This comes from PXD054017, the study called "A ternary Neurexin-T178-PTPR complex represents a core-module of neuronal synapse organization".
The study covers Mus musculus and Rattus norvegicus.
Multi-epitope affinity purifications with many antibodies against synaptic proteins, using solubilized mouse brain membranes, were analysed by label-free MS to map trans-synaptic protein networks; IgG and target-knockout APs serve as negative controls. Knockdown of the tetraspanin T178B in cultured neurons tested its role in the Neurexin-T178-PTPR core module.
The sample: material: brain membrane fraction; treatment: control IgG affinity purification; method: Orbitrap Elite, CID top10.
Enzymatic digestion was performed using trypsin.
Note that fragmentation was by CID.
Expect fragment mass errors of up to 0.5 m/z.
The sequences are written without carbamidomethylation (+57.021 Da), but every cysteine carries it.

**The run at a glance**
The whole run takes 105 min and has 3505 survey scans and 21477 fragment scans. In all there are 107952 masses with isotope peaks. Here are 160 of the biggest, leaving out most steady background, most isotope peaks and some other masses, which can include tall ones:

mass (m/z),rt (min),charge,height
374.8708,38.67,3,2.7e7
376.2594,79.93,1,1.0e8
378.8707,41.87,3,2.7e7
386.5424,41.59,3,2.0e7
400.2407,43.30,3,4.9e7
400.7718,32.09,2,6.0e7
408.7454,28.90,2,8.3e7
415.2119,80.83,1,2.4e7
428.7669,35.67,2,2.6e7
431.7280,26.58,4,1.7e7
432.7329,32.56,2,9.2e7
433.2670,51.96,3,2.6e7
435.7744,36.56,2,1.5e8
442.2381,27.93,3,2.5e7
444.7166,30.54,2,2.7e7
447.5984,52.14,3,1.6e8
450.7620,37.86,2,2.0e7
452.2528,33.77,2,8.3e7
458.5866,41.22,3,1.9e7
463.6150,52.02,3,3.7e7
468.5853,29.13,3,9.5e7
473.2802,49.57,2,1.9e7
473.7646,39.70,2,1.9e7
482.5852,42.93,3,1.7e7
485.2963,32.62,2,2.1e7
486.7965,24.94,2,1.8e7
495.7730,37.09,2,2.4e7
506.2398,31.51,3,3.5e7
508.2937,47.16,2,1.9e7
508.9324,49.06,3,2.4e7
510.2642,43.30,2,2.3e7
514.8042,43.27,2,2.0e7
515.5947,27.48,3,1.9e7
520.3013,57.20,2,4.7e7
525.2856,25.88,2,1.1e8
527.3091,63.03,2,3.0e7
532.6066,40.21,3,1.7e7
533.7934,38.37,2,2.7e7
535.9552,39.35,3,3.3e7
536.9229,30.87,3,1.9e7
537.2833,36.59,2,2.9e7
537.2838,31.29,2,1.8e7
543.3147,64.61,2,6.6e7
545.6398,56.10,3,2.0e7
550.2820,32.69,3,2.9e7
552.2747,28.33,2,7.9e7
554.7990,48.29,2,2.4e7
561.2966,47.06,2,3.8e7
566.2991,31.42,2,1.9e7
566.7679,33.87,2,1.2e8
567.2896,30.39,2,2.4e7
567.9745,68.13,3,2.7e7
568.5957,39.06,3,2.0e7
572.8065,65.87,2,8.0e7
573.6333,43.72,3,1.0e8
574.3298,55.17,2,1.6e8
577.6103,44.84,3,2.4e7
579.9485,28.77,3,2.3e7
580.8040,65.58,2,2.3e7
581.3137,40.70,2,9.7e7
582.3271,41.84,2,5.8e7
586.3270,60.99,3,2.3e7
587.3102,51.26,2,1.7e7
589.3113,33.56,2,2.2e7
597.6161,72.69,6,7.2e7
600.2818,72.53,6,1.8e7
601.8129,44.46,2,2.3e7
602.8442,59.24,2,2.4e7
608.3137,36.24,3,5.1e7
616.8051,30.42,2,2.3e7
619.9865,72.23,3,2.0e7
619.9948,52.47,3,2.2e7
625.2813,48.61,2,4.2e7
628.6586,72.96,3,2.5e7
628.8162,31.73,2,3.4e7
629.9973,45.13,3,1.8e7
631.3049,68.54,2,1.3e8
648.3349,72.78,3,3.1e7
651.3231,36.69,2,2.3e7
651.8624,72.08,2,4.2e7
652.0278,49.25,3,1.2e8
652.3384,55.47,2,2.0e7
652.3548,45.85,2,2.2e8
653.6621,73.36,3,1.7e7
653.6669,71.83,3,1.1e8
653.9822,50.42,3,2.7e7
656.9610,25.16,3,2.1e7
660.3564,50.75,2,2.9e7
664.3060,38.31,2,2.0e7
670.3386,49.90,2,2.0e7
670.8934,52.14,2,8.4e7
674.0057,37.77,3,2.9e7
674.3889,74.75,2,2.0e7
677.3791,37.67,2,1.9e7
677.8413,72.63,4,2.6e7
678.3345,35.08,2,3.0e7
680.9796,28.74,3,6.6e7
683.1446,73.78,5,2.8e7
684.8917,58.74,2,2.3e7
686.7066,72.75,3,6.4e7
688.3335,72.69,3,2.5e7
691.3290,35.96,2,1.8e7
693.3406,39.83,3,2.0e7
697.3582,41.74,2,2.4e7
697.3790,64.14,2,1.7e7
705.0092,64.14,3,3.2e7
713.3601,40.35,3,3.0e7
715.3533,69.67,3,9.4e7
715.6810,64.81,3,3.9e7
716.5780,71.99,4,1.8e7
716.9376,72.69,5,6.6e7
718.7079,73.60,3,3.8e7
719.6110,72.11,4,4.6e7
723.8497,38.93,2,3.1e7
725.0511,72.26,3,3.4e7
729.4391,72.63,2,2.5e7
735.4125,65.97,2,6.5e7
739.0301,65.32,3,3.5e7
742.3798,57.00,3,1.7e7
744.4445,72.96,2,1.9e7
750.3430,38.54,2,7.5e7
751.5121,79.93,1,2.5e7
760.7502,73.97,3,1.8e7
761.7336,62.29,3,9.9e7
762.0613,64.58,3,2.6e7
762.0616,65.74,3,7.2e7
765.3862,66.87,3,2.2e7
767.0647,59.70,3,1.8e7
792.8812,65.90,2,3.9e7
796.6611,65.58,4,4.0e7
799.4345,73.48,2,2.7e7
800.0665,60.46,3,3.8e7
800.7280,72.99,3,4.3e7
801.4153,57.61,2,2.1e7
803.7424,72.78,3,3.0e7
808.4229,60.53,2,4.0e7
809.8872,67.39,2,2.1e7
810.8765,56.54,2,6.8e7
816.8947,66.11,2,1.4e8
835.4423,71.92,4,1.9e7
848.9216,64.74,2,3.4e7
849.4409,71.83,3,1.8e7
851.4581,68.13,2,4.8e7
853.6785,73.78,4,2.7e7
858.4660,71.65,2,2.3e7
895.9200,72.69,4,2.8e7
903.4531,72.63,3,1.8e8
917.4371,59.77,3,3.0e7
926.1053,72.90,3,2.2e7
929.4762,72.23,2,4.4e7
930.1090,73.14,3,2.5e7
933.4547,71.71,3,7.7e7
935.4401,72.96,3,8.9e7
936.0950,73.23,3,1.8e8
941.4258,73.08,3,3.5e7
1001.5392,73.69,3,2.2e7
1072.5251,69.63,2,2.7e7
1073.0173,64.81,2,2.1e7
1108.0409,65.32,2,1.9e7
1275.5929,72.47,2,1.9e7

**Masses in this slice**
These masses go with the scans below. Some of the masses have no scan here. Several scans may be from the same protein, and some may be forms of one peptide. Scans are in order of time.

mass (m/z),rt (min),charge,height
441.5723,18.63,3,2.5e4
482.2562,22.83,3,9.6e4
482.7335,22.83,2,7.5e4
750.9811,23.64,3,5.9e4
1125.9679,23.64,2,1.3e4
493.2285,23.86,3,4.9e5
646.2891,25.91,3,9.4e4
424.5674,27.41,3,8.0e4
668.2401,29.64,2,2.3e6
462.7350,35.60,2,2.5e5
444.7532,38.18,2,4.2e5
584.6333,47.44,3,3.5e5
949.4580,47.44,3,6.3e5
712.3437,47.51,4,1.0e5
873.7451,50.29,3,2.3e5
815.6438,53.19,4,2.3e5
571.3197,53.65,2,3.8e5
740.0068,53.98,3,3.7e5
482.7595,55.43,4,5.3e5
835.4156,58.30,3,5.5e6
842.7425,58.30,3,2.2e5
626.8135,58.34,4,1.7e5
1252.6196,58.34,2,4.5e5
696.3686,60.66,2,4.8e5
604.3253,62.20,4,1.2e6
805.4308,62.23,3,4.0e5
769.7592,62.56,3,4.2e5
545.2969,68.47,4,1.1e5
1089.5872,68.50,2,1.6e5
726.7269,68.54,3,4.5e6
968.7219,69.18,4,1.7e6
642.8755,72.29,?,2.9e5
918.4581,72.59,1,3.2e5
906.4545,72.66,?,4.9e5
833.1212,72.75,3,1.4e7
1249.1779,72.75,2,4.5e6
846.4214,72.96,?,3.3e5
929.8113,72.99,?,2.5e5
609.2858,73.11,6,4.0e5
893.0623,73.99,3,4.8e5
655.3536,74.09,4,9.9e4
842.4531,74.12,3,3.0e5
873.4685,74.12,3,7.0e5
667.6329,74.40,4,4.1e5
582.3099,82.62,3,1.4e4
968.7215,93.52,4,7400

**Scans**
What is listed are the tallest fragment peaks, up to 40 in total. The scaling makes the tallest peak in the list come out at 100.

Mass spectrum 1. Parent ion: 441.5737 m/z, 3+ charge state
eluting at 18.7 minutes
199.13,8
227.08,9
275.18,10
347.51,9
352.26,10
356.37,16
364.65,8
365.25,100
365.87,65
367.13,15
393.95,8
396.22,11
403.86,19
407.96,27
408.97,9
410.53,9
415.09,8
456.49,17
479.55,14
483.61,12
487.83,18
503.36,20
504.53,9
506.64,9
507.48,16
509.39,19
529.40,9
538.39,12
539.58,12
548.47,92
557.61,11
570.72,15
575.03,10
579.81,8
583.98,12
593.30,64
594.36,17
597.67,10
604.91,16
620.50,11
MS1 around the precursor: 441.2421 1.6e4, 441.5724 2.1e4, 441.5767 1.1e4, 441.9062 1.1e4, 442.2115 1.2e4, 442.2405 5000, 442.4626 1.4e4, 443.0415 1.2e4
Sequence: unassigned

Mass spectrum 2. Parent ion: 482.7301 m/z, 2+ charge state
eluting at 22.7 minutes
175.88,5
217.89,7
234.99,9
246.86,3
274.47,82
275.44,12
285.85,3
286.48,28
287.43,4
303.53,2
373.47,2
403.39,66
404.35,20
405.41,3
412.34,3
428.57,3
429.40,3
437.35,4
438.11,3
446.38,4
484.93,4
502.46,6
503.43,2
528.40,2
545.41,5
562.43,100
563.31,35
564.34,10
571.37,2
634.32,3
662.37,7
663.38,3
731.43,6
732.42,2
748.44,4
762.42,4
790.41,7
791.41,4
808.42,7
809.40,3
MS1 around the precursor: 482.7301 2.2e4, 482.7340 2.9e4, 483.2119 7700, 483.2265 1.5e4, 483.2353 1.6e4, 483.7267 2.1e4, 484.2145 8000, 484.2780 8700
Sequence: REM[Oxidation]EEVR (0.90)
Marked peaks:
274.47 y_2
286.48 b_2
403.39 y_3
404.35 y_3 M+1
545.41 b_4-NH3
562.43 b_4
563.31 b_4 M+1
662.37 y_5-NH3
663.38 y_5-NH3 M+1
808.42 y_6
809.40 y_6 M+1

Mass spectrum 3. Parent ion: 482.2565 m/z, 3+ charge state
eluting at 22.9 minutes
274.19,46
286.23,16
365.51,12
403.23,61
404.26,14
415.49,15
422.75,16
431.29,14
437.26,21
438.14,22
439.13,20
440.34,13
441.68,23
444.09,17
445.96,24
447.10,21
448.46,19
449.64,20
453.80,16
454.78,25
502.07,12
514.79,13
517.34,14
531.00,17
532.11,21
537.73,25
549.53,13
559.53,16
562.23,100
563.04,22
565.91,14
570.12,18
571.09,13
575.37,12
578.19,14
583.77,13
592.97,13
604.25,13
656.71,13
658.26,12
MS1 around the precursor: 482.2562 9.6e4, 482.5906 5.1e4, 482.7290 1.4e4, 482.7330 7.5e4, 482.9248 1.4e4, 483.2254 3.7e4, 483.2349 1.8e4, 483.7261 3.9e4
Sequence: QPSLSGSPSRVSSR (0.60)
Marked peaks:
438.14 y_8²⁺
604.25 y_5

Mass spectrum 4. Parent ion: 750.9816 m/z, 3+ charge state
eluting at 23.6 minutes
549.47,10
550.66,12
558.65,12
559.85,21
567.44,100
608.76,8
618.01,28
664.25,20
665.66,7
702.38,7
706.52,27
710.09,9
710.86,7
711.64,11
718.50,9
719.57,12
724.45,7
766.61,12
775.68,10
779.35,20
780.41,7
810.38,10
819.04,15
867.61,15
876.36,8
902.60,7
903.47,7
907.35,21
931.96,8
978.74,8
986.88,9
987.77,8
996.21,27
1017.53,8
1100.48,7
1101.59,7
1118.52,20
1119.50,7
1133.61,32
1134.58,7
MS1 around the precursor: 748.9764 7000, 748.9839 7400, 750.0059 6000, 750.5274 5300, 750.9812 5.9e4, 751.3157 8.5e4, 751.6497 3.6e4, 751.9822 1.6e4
Sequence: LEEQDSGGSNTPEQDDTSEGR (0.99)
Marked peaks:
549.47 y_5
559.85 b_11²⁺
567.44 y_10²⁺
608.76 b_12²⁺ or y_11-H2O²⁺
618.01 y_11²⁺
664.25 y_6
702.38 b_6
718.50 y_13²⁺
775.68 y_15²⁺
779.35 y_7
780.41 y_7 M+1
819.04 y_16²⁺
867.61 y_17-H2O²⁺
876.36 y_17²⁺
902.60 b_17²⁺
903.47 b_9
907.35 y_8
1017.53 b_10
1100.48 b_11-H2O
1118.52 b_11
1119.50 b_11 M+1
1133.61 y_10
1134.58 y_10 M+1

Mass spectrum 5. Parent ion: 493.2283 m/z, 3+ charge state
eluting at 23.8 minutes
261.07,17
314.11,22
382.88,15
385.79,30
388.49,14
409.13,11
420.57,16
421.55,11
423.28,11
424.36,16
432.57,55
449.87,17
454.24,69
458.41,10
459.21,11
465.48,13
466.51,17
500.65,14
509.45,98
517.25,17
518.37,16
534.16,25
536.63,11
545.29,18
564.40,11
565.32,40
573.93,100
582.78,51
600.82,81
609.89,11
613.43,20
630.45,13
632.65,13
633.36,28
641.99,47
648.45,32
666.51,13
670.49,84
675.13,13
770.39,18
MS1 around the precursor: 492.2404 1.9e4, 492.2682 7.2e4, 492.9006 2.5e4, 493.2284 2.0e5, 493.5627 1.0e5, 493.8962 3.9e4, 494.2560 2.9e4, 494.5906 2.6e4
Sequence: [Gln->pyro-Glu]-QAMEQHHVQQMK (0.99)
Marked peaks:
314.11 b_3
385.79 y_6²⁺
423.28 b_7²⁺
432.57 y_10³⁺
454.24 y_7²⁺
517.25 y_4-NH3
534.16 y_4
536.63 b_9²⁺
582.78 y_9²⁺
600.82 b_10²⁺
633.36 y_5
648.45 y_10²⁺
666.51 b_11²⁺
770.39 y_6

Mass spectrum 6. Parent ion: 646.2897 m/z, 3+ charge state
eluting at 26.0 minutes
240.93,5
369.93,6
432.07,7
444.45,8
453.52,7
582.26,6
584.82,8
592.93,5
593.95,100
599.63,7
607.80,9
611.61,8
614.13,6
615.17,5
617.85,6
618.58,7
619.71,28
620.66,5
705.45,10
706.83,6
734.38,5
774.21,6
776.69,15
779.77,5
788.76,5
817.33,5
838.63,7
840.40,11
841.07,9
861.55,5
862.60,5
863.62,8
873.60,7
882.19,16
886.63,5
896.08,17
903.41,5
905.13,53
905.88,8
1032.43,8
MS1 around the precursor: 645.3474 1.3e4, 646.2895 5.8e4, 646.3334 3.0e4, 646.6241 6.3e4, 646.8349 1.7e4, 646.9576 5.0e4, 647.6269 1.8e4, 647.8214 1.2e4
Sequence: KEEEEEEEEASKEVS[Formyl]K (0.80); KEEEEEEEEAS[Formyl]KEVSK (0.05)
The doubt is over which residue is modified.
Marked peaks, assuming the first:
453.52 y_8²⁺
582.26 y_10²⁺
607.80 b_10-H2O²⁺
618.58 y_5
705.45 y_6
774.21 b_6
838.63 b_14²⁺
840.40 y_14²⁺
896.08 b_15²⁺ or y_15-H2O²⁺
903.41 b_7
905.13 y_15²⁺
1032.43 b_8

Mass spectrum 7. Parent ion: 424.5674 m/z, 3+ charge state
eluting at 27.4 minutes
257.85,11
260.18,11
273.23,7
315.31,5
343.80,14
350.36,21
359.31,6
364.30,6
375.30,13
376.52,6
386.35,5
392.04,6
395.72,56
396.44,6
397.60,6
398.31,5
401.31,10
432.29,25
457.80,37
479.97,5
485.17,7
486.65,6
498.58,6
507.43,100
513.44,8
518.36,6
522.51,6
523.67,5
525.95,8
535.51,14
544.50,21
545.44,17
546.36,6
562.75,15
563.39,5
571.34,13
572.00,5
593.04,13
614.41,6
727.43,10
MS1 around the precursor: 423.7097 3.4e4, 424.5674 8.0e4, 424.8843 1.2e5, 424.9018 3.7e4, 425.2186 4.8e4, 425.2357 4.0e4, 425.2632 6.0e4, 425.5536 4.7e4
Sequence: SPEKEGVLGVEK (0.99)
Marked peaks:
273.23 y_5²⁺
364.30 b_7²⁺
375.30 y_3
395.72 y_11³⁺
432.29 y_4
479.97 y_9²⁺
535.51 y_10-H2O²⁺
544.50 y_10²⁺
545.44 y_5
546.36 y_5 M+1
563.39 b_11²⁺
571.34 b_5
593.04 y_11²⁺
727.43 b_7

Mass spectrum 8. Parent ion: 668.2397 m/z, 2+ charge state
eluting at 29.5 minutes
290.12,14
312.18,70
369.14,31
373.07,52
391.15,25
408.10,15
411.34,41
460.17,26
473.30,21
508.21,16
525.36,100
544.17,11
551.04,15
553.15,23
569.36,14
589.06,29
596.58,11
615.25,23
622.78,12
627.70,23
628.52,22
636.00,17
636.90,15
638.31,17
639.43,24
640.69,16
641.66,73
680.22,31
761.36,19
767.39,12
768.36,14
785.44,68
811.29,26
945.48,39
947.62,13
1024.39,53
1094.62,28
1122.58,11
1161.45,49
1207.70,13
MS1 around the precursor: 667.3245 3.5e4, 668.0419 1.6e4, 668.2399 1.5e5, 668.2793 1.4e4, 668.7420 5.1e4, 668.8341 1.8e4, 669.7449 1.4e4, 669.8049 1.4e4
Sequence: none found

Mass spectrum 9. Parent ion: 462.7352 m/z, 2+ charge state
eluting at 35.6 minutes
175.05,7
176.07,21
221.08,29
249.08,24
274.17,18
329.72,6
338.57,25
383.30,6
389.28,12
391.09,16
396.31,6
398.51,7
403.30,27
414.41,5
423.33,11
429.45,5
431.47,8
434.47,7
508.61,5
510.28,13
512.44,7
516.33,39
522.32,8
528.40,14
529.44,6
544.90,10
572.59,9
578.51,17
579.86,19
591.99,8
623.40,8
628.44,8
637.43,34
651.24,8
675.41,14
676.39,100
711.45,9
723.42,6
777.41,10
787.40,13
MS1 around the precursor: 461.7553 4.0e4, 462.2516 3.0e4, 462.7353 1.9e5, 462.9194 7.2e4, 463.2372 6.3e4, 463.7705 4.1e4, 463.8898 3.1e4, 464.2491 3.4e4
Sequence: FTCIEVR (0.99)
Marked peaks:
175.05 y_1
221.08 a_2
249.08 b_2
274.17 y_2
329.72 y_5-H2O²⁺
389.28 y_6²⁺
391.09 b_3-H2O
403.30 y_3
516.33 y_4
522.32 b_4
623.40 a_5
651.24 b_5
676.39 y_5
777.41 y_6

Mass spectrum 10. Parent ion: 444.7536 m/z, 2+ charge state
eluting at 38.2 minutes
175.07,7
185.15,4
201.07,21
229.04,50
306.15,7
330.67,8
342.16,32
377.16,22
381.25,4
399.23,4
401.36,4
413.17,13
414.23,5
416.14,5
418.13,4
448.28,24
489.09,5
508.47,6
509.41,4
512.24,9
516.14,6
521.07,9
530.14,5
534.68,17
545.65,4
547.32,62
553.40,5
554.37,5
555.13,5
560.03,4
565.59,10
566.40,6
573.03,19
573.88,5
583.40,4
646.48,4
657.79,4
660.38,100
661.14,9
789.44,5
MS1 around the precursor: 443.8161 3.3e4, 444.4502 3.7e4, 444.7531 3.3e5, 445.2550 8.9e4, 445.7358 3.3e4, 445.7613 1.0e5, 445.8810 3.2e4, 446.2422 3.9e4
Sequence: VEIVAAMR (0.99)
Marked peaks:
175.07 y_1
201.07 a_2
229.04 b_2
306.15 y_2
330.67 y_6²⁺
342.16 b_3
377.16 y_3
448.28 y_4
512.24 b_5
547.32 y_5
583.40 b_6
660.38 y_6
789.44 y_7

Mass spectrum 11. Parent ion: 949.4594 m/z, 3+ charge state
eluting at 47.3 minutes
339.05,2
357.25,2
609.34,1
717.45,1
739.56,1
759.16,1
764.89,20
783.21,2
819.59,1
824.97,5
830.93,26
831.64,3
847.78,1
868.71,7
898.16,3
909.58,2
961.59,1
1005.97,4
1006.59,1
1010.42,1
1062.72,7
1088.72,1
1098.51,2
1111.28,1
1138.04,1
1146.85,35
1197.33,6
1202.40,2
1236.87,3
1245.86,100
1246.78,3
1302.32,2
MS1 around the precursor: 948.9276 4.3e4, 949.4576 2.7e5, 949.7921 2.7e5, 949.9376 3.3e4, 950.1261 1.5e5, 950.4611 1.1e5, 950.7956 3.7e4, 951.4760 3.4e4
Sequence: ENIPTPALESTESSNTTIEDEDVKAR (0.99)
Marked peaks:
764.89 y_21³⁺
830.93 y_23³⁺
868.71 y_24³⁺
898.16 y_16²⁺
1005.97 y_18²⁺
1062.72 y_19²⁺
1098.51 y_20²⁺
1146.85 y_21²⁺
1197.33 y_22²⁺
1245.86 y_23²⁺
1302.32 y_24²⁺

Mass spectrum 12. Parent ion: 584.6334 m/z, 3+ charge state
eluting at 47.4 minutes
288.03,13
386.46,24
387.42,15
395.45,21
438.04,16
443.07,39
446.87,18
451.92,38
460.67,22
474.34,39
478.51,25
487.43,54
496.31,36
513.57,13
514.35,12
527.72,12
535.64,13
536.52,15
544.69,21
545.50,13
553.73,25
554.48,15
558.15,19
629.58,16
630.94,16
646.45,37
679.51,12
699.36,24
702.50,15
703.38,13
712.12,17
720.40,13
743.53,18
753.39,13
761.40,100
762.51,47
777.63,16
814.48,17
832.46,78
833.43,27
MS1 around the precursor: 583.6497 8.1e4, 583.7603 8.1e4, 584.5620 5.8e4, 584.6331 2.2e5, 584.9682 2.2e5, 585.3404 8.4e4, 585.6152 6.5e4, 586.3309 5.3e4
Sequence: QQHTPQSLADATWIR (0.99)
Marked peaks:
395.45 b_7-H2O²⁺
451.92 b_8-H2O²⁺
460.67 b_8²⁺
474.34 y_3
487.43 b_9-H2O²⁺
496.31 b_9²⁺
553.73 b_10²⁺
629.58 y_11²⁺
630.94 b_12-H2O²⁺
646.45 y_5
720.40 b_6
761.40 y_6
762.51 y_6 M+1
832.46 y_7
833.43 y_7 M+1

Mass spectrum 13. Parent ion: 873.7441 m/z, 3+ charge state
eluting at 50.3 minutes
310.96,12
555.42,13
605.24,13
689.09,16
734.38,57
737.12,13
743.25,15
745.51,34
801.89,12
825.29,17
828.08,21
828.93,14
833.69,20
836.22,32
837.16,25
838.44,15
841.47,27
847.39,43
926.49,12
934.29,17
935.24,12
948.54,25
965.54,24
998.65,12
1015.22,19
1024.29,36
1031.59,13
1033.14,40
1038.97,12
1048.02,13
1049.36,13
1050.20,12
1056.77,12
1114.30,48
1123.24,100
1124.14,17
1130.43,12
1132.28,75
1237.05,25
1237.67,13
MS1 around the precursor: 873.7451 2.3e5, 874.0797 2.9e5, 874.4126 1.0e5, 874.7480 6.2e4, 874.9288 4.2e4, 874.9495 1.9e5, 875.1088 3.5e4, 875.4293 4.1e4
Sequence: ENIPTPALESTESSNTTIEDEDVK (0.90)
Marked peaks:
555.42 b_5
605.24 y_5
734.38 y_6
828.08 y_15²⁺
836.22 b_16²⁺
847.39 y_7
948.54 y_8
965.54 b_9
1031.59 y_9-H2O
1033.14 y_19²⁺
1056.77 b_20-H2O²⁺
1123.24 y_21-H2O²⁺
1130.43 b_21²⁺
1132.28 y_21²⁺
1237.05 b_23²⁺

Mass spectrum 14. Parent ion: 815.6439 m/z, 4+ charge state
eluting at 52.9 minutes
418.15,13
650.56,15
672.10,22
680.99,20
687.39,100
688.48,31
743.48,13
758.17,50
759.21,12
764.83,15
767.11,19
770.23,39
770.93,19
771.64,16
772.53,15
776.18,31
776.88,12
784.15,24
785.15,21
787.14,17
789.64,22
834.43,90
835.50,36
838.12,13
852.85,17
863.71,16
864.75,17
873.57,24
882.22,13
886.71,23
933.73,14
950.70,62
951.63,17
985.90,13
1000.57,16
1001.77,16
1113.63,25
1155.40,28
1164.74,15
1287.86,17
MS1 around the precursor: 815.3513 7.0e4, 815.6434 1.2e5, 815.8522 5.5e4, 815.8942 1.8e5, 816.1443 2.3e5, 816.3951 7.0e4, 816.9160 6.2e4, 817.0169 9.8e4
Sequence: AADGPGDRFIIGESQAGEQPTQTVM[Oxidation]PGQVMR (0.85)
Marked peaks:
650.56 b_13²⁺
680.99 y_12²⁺
687.39 y_6
688.48 y_6 M+1
758.17 b_15²⁺
834.43 y_7
835.50 y_7 M+1
838.12 y_15²⁺
873.57 y_16²⁺
886.71 b_18²⁺
933.73 y_8
950.70 b_19²⁺
1000.57 b_10
1113.63 b_11 or b_22²⁺

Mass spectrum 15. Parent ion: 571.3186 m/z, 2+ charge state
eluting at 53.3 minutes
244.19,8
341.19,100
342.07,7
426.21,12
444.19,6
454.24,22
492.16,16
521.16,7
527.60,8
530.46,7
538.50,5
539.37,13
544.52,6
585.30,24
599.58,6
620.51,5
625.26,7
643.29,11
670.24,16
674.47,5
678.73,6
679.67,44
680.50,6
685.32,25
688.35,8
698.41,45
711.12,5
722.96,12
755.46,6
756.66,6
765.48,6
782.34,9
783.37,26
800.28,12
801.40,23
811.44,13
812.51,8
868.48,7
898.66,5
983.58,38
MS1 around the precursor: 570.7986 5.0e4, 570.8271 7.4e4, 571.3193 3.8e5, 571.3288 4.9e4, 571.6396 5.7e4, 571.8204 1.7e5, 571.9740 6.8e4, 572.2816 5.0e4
Sequence: SAN[Deamidated]GLLMLPPK (0.99)
Marked peaks:
244.19 y_2
341.19 y_3
426.21 b_5-H2O
444.19 b_5
454.24 y_4
492.16 y_9²⁺
539.37 b_6-H2O
585.30 y_5
670.24 b_7-H2O
688.35 b_7
698.41 y_6
783.37 b_8-H2O
801.40 b_8
811.44 y_7
812.51 y_7 M+1
868.48 y_8
983.58 y_9

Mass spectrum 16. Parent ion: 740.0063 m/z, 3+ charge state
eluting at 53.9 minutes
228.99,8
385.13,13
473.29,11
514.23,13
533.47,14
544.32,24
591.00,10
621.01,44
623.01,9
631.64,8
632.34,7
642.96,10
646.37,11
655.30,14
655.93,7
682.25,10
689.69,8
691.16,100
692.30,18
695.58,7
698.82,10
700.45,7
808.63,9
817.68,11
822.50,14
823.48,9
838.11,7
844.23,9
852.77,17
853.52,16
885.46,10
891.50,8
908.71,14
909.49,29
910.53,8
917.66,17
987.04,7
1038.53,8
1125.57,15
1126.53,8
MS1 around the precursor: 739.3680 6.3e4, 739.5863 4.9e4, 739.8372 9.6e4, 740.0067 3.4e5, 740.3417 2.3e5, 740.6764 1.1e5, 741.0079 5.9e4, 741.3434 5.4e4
Sequence: CLQ[Ammonia-loss]EAENKHSESMFALQGR (0.65); CLQEAEN[Ammonia-loss]KHSESMFALQGR (0.10)
The doubt is over which residue is modified.
Marked peaks, assuming the first:
385.13 b_3
473.29 y_4
514.23 b_4
544.32 y_5
591.00 b_10²⁺
623.01 y_11-H2O²⁺
631.64 y_11²⁺
646.37 b_11-H2O²⁺
655.30 b_11²⁺
682.25 b_18³⁺
689.69 b_12-H2O²⁺
691.16 y_6
692.30 y_6 M+1
698.82 b_12²⁺
808.63 y_14-H2O²⁺
817.68 y_14²⁺
822.50 y_7
823.48 y_7 M+1
838.11 b_14²⁺
852.77 y_15²⁺
891.50 y_8-H2O
909.49 y_8
910.53 y_8 M+1
917.66 y_16²⁺
1038.53 y_9
1125.57 y_10
1126.53 y_10 M+1

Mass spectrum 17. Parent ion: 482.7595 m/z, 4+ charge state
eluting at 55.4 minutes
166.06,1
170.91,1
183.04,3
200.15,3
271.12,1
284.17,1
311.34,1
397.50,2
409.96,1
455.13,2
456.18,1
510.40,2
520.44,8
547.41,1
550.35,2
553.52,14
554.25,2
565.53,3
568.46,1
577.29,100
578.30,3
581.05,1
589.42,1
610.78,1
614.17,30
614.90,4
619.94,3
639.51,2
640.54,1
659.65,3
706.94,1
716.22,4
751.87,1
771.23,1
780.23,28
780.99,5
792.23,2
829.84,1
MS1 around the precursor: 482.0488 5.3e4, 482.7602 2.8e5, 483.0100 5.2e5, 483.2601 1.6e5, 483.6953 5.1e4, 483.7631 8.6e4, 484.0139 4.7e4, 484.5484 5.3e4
Sequence: AQAVGALKEEYEELLHK (0.99)
Marked peaks:
183.04 b_2-NH3
200.15 b_2
520.44 y_13³⁺
553.52 y_14³⁺
577.29 y_15³⁺
619.94 y_16³⁺
659.65 y_10²⁺
716.22 y_11²⁺
780.23 y_13²⁺

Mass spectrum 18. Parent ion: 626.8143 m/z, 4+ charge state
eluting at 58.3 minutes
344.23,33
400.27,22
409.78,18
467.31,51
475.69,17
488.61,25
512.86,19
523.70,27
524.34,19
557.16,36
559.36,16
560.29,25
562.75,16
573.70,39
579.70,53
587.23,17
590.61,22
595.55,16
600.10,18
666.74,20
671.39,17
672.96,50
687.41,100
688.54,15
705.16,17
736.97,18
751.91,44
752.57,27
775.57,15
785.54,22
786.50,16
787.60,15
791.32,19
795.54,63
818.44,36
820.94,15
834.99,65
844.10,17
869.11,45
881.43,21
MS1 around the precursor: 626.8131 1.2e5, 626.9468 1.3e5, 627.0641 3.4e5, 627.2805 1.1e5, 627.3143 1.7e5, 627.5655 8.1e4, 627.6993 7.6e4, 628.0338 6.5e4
Sequence: FIIGESQAGEQPTQTVMPGQVMR (0.90)
Marked peaks:
344.23 y_6²⁺
409.78 y_7²⁺
560.29 b_5
672.96 y_12²⁺
687.41 y_6
688.54 y_6 M+1
736.97 y_13²⁺
775.57 b_7
785.54 b_15-H2O²⁺
818.44 y_7
834.99 b_16-H2O²⁺
844.10 b_16²⁺

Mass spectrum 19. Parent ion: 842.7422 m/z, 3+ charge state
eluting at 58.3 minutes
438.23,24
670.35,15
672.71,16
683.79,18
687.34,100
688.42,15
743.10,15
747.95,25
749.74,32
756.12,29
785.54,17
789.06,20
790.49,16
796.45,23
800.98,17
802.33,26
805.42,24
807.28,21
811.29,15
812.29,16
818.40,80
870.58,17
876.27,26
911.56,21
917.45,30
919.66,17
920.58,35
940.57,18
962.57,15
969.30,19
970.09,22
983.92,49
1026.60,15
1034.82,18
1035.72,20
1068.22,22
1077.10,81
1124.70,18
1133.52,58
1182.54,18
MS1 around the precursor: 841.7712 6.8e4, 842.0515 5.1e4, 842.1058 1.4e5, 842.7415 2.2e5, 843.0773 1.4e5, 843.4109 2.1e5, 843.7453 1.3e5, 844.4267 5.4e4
Sequence: FIIGESQAGEQPTQTVMPGQVMR + a sodium ion in place of a proton (+21.982 Da) (site open) (0.40)
Marked peaks:
670.35 y_6-NH3
672.71 y_12²⁺
687.34 y_6
688.42 y_6 M+1
796.45 b_15-H2O²⁺
805.42 b_15²⁺
812.29 y_14²⁺
818.40 y_7
876.27 y_16²⁺
911.56 b_17-H2O²⁺
917.45 y_8
920.58 b_17²⁺
940.57 y_17²⁺
969.30 b_18²⁺
983.92 y_18²⁺
1077.10 y_20²⁺
1124.70 y_21-H2O²⁺
1133.52 y_21²⁺
1182.54 b_11

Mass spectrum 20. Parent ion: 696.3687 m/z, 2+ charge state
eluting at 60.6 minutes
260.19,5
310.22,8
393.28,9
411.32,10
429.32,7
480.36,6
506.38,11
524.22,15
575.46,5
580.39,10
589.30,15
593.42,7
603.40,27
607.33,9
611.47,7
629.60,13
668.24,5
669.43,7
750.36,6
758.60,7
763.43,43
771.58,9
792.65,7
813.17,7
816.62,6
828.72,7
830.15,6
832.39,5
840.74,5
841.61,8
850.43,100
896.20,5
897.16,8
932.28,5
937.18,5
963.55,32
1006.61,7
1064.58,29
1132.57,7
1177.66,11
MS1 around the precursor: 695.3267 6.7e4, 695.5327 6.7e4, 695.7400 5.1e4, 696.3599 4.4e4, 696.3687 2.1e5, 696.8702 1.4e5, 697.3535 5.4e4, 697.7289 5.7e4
Sequence: LTLTLSCPMDLK (0.99)
Marked peaks:
260.19 y_2
310.22 b_3-H2O
411.32 b_4-H2O
429.32 b_4
506.38 y_4
580.39 y_10-H2O²⁺
589.30 y_10²⁺
603.40 y_5
611.47 b_6-H2O
629.60 b_6
763.43 y_6
771.58 b_7-H2O
832.39 y_7-H2O
850.43 y_7
963.55 y_8
1064.58 y_9
1132.57 b_10
1177.66 y_10

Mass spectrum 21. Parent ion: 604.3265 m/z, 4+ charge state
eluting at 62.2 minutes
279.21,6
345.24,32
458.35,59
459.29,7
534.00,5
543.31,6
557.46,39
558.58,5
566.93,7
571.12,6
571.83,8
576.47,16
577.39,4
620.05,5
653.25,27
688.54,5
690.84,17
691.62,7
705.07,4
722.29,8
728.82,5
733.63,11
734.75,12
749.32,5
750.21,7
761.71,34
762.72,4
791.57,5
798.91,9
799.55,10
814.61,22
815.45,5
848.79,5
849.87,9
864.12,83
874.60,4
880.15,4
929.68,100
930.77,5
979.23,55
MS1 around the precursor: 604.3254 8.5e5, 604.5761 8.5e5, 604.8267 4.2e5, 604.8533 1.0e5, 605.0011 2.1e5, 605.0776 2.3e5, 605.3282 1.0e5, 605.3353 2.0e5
Sequence: TEQYVELHKGEVVDVMVIGRL (0.90)
Marked peaks:
279.21 y_5²⁺
345.24 y_3
458.35 y_4
459.29 y_4 M+1
557.46 y_5
558.58 y_5 M+1
576.47 b_15³⁺
653.25 b_17³⁺
688.54 y_6
690.84 b_18³⁺
750.21 b_6
761.71 b_20³⁺
814.61 b_14²⁺
864.12 b_15²⁺
929.68 b_16²⁺
979.23 b_17²⁺

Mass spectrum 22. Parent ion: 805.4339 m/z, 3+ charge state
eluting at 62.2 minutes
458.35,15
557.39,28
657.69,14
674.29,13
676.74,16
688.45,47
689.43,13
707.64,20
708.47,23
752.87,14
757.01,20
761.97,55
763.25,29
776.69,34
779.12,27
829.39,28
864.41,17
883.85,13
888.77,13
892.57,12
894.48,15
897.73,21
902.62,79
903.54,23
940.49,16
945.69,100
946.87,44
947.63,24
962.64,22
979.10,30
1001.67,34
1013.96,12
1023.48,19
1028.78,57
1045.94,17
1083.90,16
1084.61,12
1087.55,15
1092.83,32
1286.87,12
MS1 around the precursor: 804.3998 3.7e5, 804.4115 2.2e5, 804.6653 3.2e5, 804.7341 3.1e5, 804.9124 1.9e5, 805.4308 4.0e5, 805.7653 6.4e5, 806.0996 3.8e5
Same neutral mass as scan 21, in a different charge state and at about the same time. Shared peaks include scan 21's b_15²⁺, b_17²⁺, b_20³⁺, y_4, y_5 and y_6.
Sequence: TEQYVELHKGEVVDVMVIGRL (0.99)
Marked peaks:
458.35 y_4
557.39 y_5
657.69 b_11²⁺
688.45 y_6
689.43 y_6 M+1
707.64 b_12²⁺
757.01 b_13²⁺
761.97 b_20³⁺
776.69 y_14²⁺
864.41 b_15²⁺
888.77 y_16-H2O²⁺
897.73 y_16²⁺
902.62 y_8
903.54 y_8 M+1
979.10 b_17²⁺
1001.67 y_9
1028.78 y_18²⁺
1092.83 y_19²⁺
1286.87 y_12

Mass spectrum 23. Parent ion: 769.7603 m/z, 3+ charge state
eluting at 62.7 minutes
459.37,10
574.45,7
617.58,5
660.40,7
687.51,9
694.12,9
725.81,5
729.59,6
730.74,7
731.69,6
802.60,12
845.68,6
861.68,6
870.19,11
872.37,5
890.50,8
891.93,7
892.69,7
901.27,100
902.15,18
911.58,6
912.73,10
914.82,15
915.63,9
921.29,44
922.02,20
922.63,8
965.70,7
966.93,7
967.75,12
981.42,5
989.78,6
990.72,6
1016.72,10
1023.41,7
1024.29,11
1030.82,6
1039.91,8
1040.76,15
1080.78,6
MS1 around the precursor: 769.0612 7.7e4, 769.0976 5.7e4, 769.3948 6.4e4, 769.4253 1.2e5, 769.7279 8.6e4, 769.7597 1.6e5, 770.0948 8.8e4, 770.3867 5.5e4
Sequence: VFMKPGLPTTFATLDIDGVRK isolated at M+1 (0.99)
Marked peaks:
459.37 y_4
574.45 y_5
660.40 b_6
687.51 y_6
802.60 y_7
901.27 y_17²⁺
915.63 y_8
1016.72 y_9
1030.82 y_19²⁺
1080.78 b_20²⁺

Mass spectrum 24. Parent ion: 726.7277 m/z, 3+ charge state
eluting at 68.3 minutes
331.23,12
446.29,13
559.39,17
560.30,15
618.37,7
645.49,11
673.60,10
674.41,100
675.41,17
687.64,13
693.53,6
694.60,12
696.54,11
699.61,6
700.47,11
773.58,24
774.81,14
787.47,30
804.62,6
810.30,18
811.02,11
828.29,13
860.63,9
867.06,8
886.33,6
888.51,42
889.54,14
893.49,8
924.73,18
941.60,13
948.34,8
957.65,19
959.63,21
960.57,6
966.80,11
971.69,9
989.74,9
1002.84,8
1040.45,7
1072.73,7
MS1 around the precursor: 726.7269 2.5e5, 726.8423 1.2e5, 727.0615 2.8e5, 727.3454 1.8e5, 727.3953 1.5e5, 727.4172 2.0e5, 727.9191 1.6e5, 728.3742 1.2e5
Sequence: VFMKPGLPTTFATLDIDGVR (0.99)
Marked peaks:
331.23 y_3
446.29 y_4
559.39 y_5
674.41 y_6
675.41 y_6 M+1
687.64 b_13-H2O²⁺
694.60 y_13-H2O²⁺
696.54 b_13²⁺
773.58 b_7
787.47 y_7
867.06 b_16²⁺
888.51 y_8
889.54 y_8 M+1
924.73 b_17²⁺
941.60 y_9-H2O
957.65 y_18-H2O²⁺
959.63 y_9
960.57 y_9 M+1
966.80 y_18²⁺
971.69 b_9
1002.84 b_19²⁺
1040.45 y_19²⁺
1072.73 b_10

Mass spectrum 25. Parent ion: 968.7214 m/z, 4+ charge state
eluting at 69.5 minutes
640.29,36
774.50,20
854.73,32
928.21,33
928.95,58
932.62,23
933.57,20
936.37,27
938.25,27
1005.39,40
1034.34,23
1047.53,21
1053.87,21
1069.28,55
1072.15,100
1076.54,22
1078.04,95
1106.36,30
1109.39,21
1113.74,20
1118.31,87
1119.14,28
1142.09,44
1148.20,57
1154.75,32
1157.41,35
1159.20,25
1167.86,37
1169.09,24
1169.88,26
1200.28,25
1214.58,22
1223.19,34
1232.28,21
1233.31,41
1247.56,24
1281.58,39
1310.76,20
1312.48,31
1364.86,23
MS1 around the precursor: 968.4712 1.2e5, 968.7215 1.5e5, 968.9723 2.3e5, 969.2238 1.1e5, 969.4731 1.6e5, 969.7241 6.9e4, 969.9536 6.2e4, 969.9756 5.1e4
Sequence: VTTGAPIPCGADAVVQVEDTELIRESDDGTEELEVR isolated at M+1 (0.65); VTTGAPIPCGADAVVQ[Deamidated]VEDTELIRESDDGTEELEVR (0.10); VTTGAPIPCGADAVVQVEDTELIR[Deamidated]ESDDGTEELEVR (0.10)
Marked peaks, assuming the first:
640.29 b_7
774.50 y_6
854.73 y_22³⁺
936.37 b_10-H2O
1047.53 y_9
1053.87 y_18²⁺
1078.04 y_29³⁺
1118.31 y_19²⁺
1148.20 y_31³⁺
1167.86 y_20²⁺
1247.56 b_24²⁺
1281.58 y_22²⁺
1310.76 b_14

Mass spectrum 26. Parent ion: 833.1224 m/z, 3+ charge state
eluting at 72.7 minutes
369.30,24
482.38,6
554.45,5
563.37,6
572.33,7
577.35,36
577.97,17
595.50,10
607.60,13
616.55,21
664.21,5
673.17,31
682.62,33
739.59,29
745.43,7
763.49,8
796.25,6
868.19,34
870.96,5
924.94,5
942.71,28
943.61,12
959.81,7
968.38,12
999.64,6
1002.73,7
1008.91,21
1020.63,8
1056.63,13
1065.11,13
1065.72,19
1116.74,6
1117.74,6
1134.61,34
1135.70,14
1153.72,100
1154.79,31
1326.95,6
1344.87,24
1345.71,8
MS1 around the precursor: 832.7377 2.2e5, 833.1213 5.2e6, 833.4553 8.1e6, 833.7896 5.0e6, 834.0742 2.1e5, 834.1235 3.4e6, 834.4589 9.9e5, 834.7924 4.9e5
Sequence: FSTGGLSISGLNPLPNPSYLLPPR (0.99)
Marked peaks:
369.30 y_3
482.38 y_4
563.37 b_6
577.35 y_10²⁺ or y_5-H2O
595.50 y_5
607.60 b_13-H2O²⁺
616.55 b_13²⁺
673.17 b_14²⁺
682.62 y_12²⁺
739.59 y_13²⁺
745.43 b_8-H2O
763.49 b_8
796.25 y_14²⁺
868.19 y_16²⁺
924.94 y_17²⁺
942.71 y_8
943.61 y_8 M+1
968.38 y_18²⁺
999.64 b_20-H2O²⁺
1002.73 b_11-H2O
1008.91 b_20²⁺
1020.63 b_11
1056.63 y_9
1065.11 b_21²⁺
1116.74 b_12-H2O
1134.61 b_12
1153.72 y_10
1154.79 y_10 M+1
1344.87 b_14
1345.71 b_14 M+1

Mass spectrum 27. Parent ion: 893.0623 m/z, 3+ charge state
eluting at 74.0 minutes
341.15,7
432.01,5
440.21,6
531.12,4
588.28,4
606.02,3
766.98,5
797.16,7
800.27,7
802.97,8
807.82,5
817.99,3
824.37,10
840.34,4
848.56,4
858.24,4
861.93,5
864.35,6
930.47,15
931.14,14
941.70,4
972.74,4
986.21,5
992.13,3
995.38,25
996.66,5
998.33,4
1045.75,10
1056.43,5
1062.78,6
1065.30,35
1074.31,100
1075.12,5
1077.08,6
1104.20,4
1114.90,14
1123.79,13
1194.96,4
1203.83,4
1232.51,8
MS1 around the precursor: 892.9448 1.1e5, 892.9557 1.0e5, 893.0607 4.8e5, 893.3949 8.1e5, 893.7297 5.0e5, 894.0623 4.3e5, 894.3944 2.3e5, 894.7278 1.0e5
Sequence: [Gln->pyro-Glu]-QCCVGTELVDWMIQQTSCVHSR (0.90)
Marked peaks:
432.01 b_3
531.12 b_4
588.28 b_5
766.98 y_12²⁺
800.27 b_7-H2O
824.37 y_13²⁺
930.47 y_15²⁺
995.38 y_16²⁺
1045.75 y_17²⁺
1065.30 y_18-H2O²⁺
1074.31 y_18²⁺
1114.90 y_19-H2O²⁺ or y_19-NH3²⁺
1123.79 y_19²⁺
1203.83 y_20²⁺

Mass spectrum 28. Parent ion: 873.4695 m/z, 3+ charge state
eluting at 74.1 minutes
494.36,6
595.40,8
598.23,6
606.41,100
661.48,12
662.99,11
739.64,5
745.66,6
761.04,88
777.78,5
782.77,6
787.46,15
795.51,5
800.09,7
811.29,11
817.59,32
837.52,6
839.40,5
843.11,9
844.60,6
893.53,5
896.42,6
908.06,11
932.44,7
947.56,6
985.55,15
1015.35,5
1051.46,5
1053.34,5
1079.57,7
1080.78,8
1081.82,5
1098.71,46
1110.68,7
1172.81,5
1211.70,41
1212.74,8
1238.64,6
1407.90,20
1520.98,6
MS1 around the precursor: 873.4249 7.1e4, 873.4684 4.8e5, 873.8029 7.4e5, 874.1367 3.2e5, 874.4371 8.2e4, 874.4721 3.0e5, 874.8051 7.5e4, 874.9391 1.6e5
Sequence: ASILEEISAALPVLPPTEPLGGCQR (0.90)
Marked peaks:
606.41 y_11²⁺
662.99 y_12²⁺
761.04 y_14²⁺
787.46 y_7
817.59 y_15²⁺
843.11 b_17-H2O²⁺
985.55 b_10
1053.34 y_20²⁺
1080.78 b_11-H2O
1081.82 b_11-H2O M+1
1098.71 b_11
1211.70 y_11
1212.74 y_11 M+1
1407.90 b_14
1520.98 y_14

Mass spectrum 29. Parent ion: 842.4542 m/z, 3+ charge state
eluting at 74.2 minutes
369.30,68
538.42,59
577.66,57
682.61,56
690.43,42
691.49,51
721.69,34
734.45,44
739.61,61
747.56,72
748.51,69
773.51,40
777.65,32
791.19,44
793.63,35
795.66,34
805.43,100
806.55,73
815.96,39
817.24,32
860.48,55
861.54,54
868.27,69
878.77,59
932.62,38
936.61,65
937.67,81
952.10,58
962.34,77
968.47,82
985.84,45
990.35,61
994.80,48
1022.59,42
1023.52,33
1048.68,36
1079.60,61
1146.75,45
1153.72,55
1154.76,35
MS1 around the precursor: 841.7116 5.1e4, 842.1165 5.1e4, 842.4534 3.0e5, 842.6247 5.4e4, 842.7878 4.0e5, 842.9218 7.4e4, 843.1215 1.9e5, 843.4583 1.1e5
Sequence: [Formyl]-FSTGGLSISGLNPLPNPSYLLPPR (0.25); FS[Formyl]TGGLSISGLNPLPNPSYLLPPR (0.05)
The doubt is over which residue is modified.
Marked peaks, assuming the first:
369.30 y_3
682.61 y_12²⁺
739.61 y_13²⁺
868.27 y_16²⁺
968.47 y_18²⁺
1022.59 b_20²⁺
1048.68 b_11
1153.72 y_10
1154.76 y_10 M+1

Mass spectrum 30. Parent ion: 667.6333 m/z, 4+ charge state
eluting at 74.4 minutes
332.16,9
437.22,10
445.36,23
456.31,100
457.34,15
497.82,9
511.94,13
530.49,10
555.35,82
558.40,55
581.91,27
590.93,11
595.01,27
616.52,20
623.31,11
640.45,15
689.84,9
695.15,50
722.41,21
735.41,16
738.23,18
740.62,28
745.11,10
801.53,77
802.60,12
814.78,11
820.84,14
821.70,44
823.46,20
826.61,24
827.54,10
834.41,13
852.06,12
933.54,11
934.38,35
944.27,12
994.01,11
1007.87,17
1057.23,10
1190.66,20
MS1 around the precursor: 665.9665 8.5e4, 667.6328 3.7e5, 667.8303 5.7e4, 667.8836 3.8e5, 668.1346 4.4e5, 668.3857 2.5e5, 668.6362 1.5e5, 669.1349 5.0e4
Sequence: IIFALPGNPVSAVVTCNLFVVPALR (0.90)
Marked peaks:
445.36 b_4
456.31 y_4
457.34 y_4 M+1
511.94 b_10²⁺
555.35 y_5
558.40 b_5
581.91 b_12-H2O²⁺
590.93 b_12²⁺
595.01 y_10²⁺
640.45 b_13²⁺
689.84 b_14²⁺
695.15 y_12²⁺
735.41 y_13-H2O²⁺
740.62 b_15²⁺
801.53 y_7
802.60 y_7 M+1
823.46 y_15²⁺
826.61 b_8
827.54 b_8 M+1
934.38 b_18²⁺
1007.87 b_19²⁺
1057.23 b_20²⁺
1190.66 b_23²⁺

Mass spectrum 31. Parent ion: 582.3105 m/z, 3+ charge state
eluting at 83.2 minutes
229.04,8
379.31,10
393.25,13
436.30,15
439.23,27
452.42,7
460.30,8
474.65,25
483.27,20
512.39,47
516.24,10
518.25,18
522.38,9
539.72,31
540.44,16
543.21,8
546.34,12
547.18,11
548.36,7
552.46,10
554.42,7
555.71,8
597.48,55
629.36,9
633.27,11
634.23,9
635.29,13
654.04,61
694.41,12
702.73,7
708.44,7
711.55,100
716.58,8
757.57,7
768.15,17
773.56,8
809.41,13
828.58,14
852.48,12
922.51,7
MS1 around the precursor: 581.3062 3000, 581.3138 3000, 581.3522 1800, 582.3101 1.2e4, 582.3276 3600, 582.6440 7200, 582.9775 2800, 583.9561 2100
Sequence: [Gln->pyro-Glu]-QVLDIDLHAQIHFGR (0.99)
Marked peaks:
379.31 y_3
439.23 b_4
483.27 y_8²⁺
512.39 y_13³⁺
516.24 y_4
539.72 y_9²⁺
552.46 b_5
597.48 y_10²⁺
629.36 y_5
654.04 y_11²⁺
711.55 y_12²⁺
768.15 y_13²⁺
828.58 y_7

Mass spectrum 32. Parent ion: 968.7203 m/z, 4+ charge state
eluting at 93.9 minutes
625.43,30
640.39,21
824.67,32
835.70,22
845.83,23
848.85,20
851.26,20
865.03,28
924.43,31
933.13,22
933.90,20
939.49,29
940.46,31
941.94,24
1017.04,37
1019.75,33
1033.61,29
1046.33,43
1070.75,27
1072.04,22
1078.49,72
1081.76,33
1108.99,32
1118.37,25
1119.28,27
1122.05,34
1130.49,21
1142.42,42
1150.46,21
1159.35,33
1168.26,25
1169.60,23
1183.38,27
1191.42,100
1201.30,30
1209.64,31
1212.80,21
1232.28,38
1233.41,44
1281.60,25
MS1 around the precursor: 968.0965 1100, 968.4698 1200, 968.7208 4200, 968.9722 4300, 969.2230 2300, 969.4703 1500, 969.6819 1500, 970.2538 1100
Sequence: unidentified

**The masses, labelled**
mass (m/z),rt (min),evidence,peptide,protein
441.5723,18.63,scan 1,unknown,-
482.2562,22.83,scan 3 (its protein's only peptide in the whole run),QPSLSGSPSRVSSR (uncertain),"Trarg1, if the peptide is right (rests on one peptide)"
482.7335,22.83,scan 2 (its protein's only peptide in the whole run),REM[Oxidation]EEVR,Ankmy1 (rests on one peptide)
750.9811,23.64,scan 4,LEEQDSGGSNTPEQDDTSEGR,Mast1
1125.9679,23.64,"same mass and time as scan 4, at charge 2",LEEQDSGGSNTPEQDDTSEGR,Mast1
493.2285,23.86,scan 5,[Gln->pyro-Glu]-QAMEQHHVQQMK,Mprip
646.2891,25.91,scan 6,KEEEEEEEEASKEVS[Formyl]K (site uncertain),Ina
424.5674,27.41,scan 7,SPEKEGVLGVEK,Ap3d1
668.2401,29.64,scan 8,unknown,-
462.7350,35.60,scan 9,FTCIEVR,Glra3
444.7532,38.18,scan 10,VEIVAAMR,Nos1ap
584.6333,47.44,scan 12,QQHTPQSLADATWIR,Mprip
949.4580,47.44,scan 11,ENIPTPALESTESSNTTIEDEDVKAR,Camk2d (or a close relative)
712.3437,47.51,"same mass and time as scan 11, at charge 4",ENIPTPALESTESSNTTIEDEDVKAR,Camk2d (or a close relative)
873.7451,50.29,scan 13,ENIPTPALESTESSNTTIEDEDVK,Camk2d (or a close relative)
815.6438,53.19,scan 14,AADGPGDRFIIGESQAGEQPTQTVM[Oxidation]PGQVMR,Gphn
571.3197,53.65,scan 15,SAN[Deamidated]GLLMLPPK,Gphn
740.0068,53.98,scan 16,CLQ[Ammonia-loss]EAENKHSESMFALQGR (uncertain),"Mprip, if the peptide is right"
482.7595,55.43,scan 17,AQAVGALKEEYEELLHK,Mprip
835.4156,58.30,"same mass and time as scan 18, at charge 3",FIIGESQAGEQPTQTVMPGQVMR,Gphn
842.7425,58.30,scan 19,"FIIGESQAGEQPTQTVMPGQVMR and a sodium ion in place of a proton (+21.982 Da), position not fixed by the fragments (only a guess)","Gphn, if the peptide is right"
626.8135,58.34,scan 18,FIIGESQAGEQPTQTVMPGQVMR,Gphn
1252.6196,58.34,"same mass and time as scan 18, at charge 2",FIIGESQAGEQPTQTVMPGQVMR,Gphn
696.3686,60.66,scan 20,LTLTLSCPMDLK,Glra3 (or a close relative)
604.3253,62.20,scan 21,TEQYVELHKGEVVDVMVIGRL,Gphn
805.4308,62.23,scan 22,TEQYVELHKGEVVDVMVIGRL,Gphn
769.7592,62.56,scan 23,VFMKPGLPTTFATLDIDGVRK isolated at M+1,Gphn
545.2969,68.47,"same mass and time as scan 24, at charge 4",VFMKPGLPTTFATLDIDGVR,Gphn
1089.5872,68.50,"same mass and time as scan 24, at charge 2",VFMKPGLPTTFATLDIDGVR,Gphn
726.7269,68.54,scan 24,VFMKPGLPTTFATLDIDGVR,Gphn
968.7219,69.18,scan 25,VTTGAPIPCGADAVVQVEDTELIRESDDGTEELEVR isolated at M+1 (uncertain),"Gphn, if the peptide is right"
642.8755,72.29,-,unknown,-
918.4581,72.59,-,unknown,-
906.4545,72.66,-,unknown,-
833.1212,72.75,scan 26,FSTGGLSISGLNPLPNPSYLLPPR,Ina
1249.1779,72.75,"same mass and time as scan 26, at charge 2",FSTGGLSISGLNPLPNPSYLLPPR,Ina
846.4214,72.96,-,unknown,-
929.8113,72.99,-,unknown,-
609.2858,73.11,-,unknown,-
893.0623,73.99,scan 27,[Gln->pyro-Glu]-QCCVGTELVDWMIQQTSCVHSR,Rapgef4
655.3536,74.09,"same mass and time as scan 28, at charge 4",ASILEEISAALPVLPPTEPLGGCQR,Mprip
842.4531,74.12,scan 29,[Formyl]-FSTGGLSISGLNPLPNPSYLLPPR (only a guess),"Ina, if the peptide is right"
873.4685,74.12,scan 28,ASILEEISAALPVLPPTEPLGGCQR,Mprip
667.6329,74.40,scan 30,IIFALPGNPVSAVVTCNLFVVPALR,Gphn
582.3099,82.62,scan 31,[Gln->pyro-Glu]-QVLDIDLHAQIHFGR,Gphn
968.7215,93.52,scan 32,unknown,-

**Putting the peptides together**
- Scans 5, 12, 17 and 28: 4 peptides of Myosin phosphatase Rho-interacting protein (Mprip, Q5SWZ5, Mus musculus). These scans cover residues 1497-1511, 1632-1656, 1724-1740 and 1828-1839 of its 2269 residues. Scan 16 may belong here too.
- Scans 6 and 26: 2 peptides of Alpha-internexin (Ina, P46660, Mus musculus). These scans cover residues 407-430 and 448-463 of its 501 residues. Scan 29 may belong here too.
- Scans 9 and 20: 2 peptides of Glycine receptor subunit alpha-3 (Glra3, Q91XP5, Mus musculus). These scans cover residues 165-176 and 240-246 of its 464 residues. 1 of the peptides could also come from a close relative.
- Scans 11 and 13: 2 peptides of Isoform Delta 4 of Calcium/calmodulin-dependent protein kinase type II subunit delta (Camk2d, P15791-4, Rattus norvegicus). These scans cover residues 341-366 of its 519 residues. Each could also come from a close relative.
- Scans 14, 15, 18, 21, 22, 23, 24, 30 and 31: 8 peptides of Gephyrin (Gphn, Q8BUV3, Mus musculus). These scans cover residues 413-443, 617-677 and 738-769 of its 769 residues. Scans 19 and 25 may belong here too.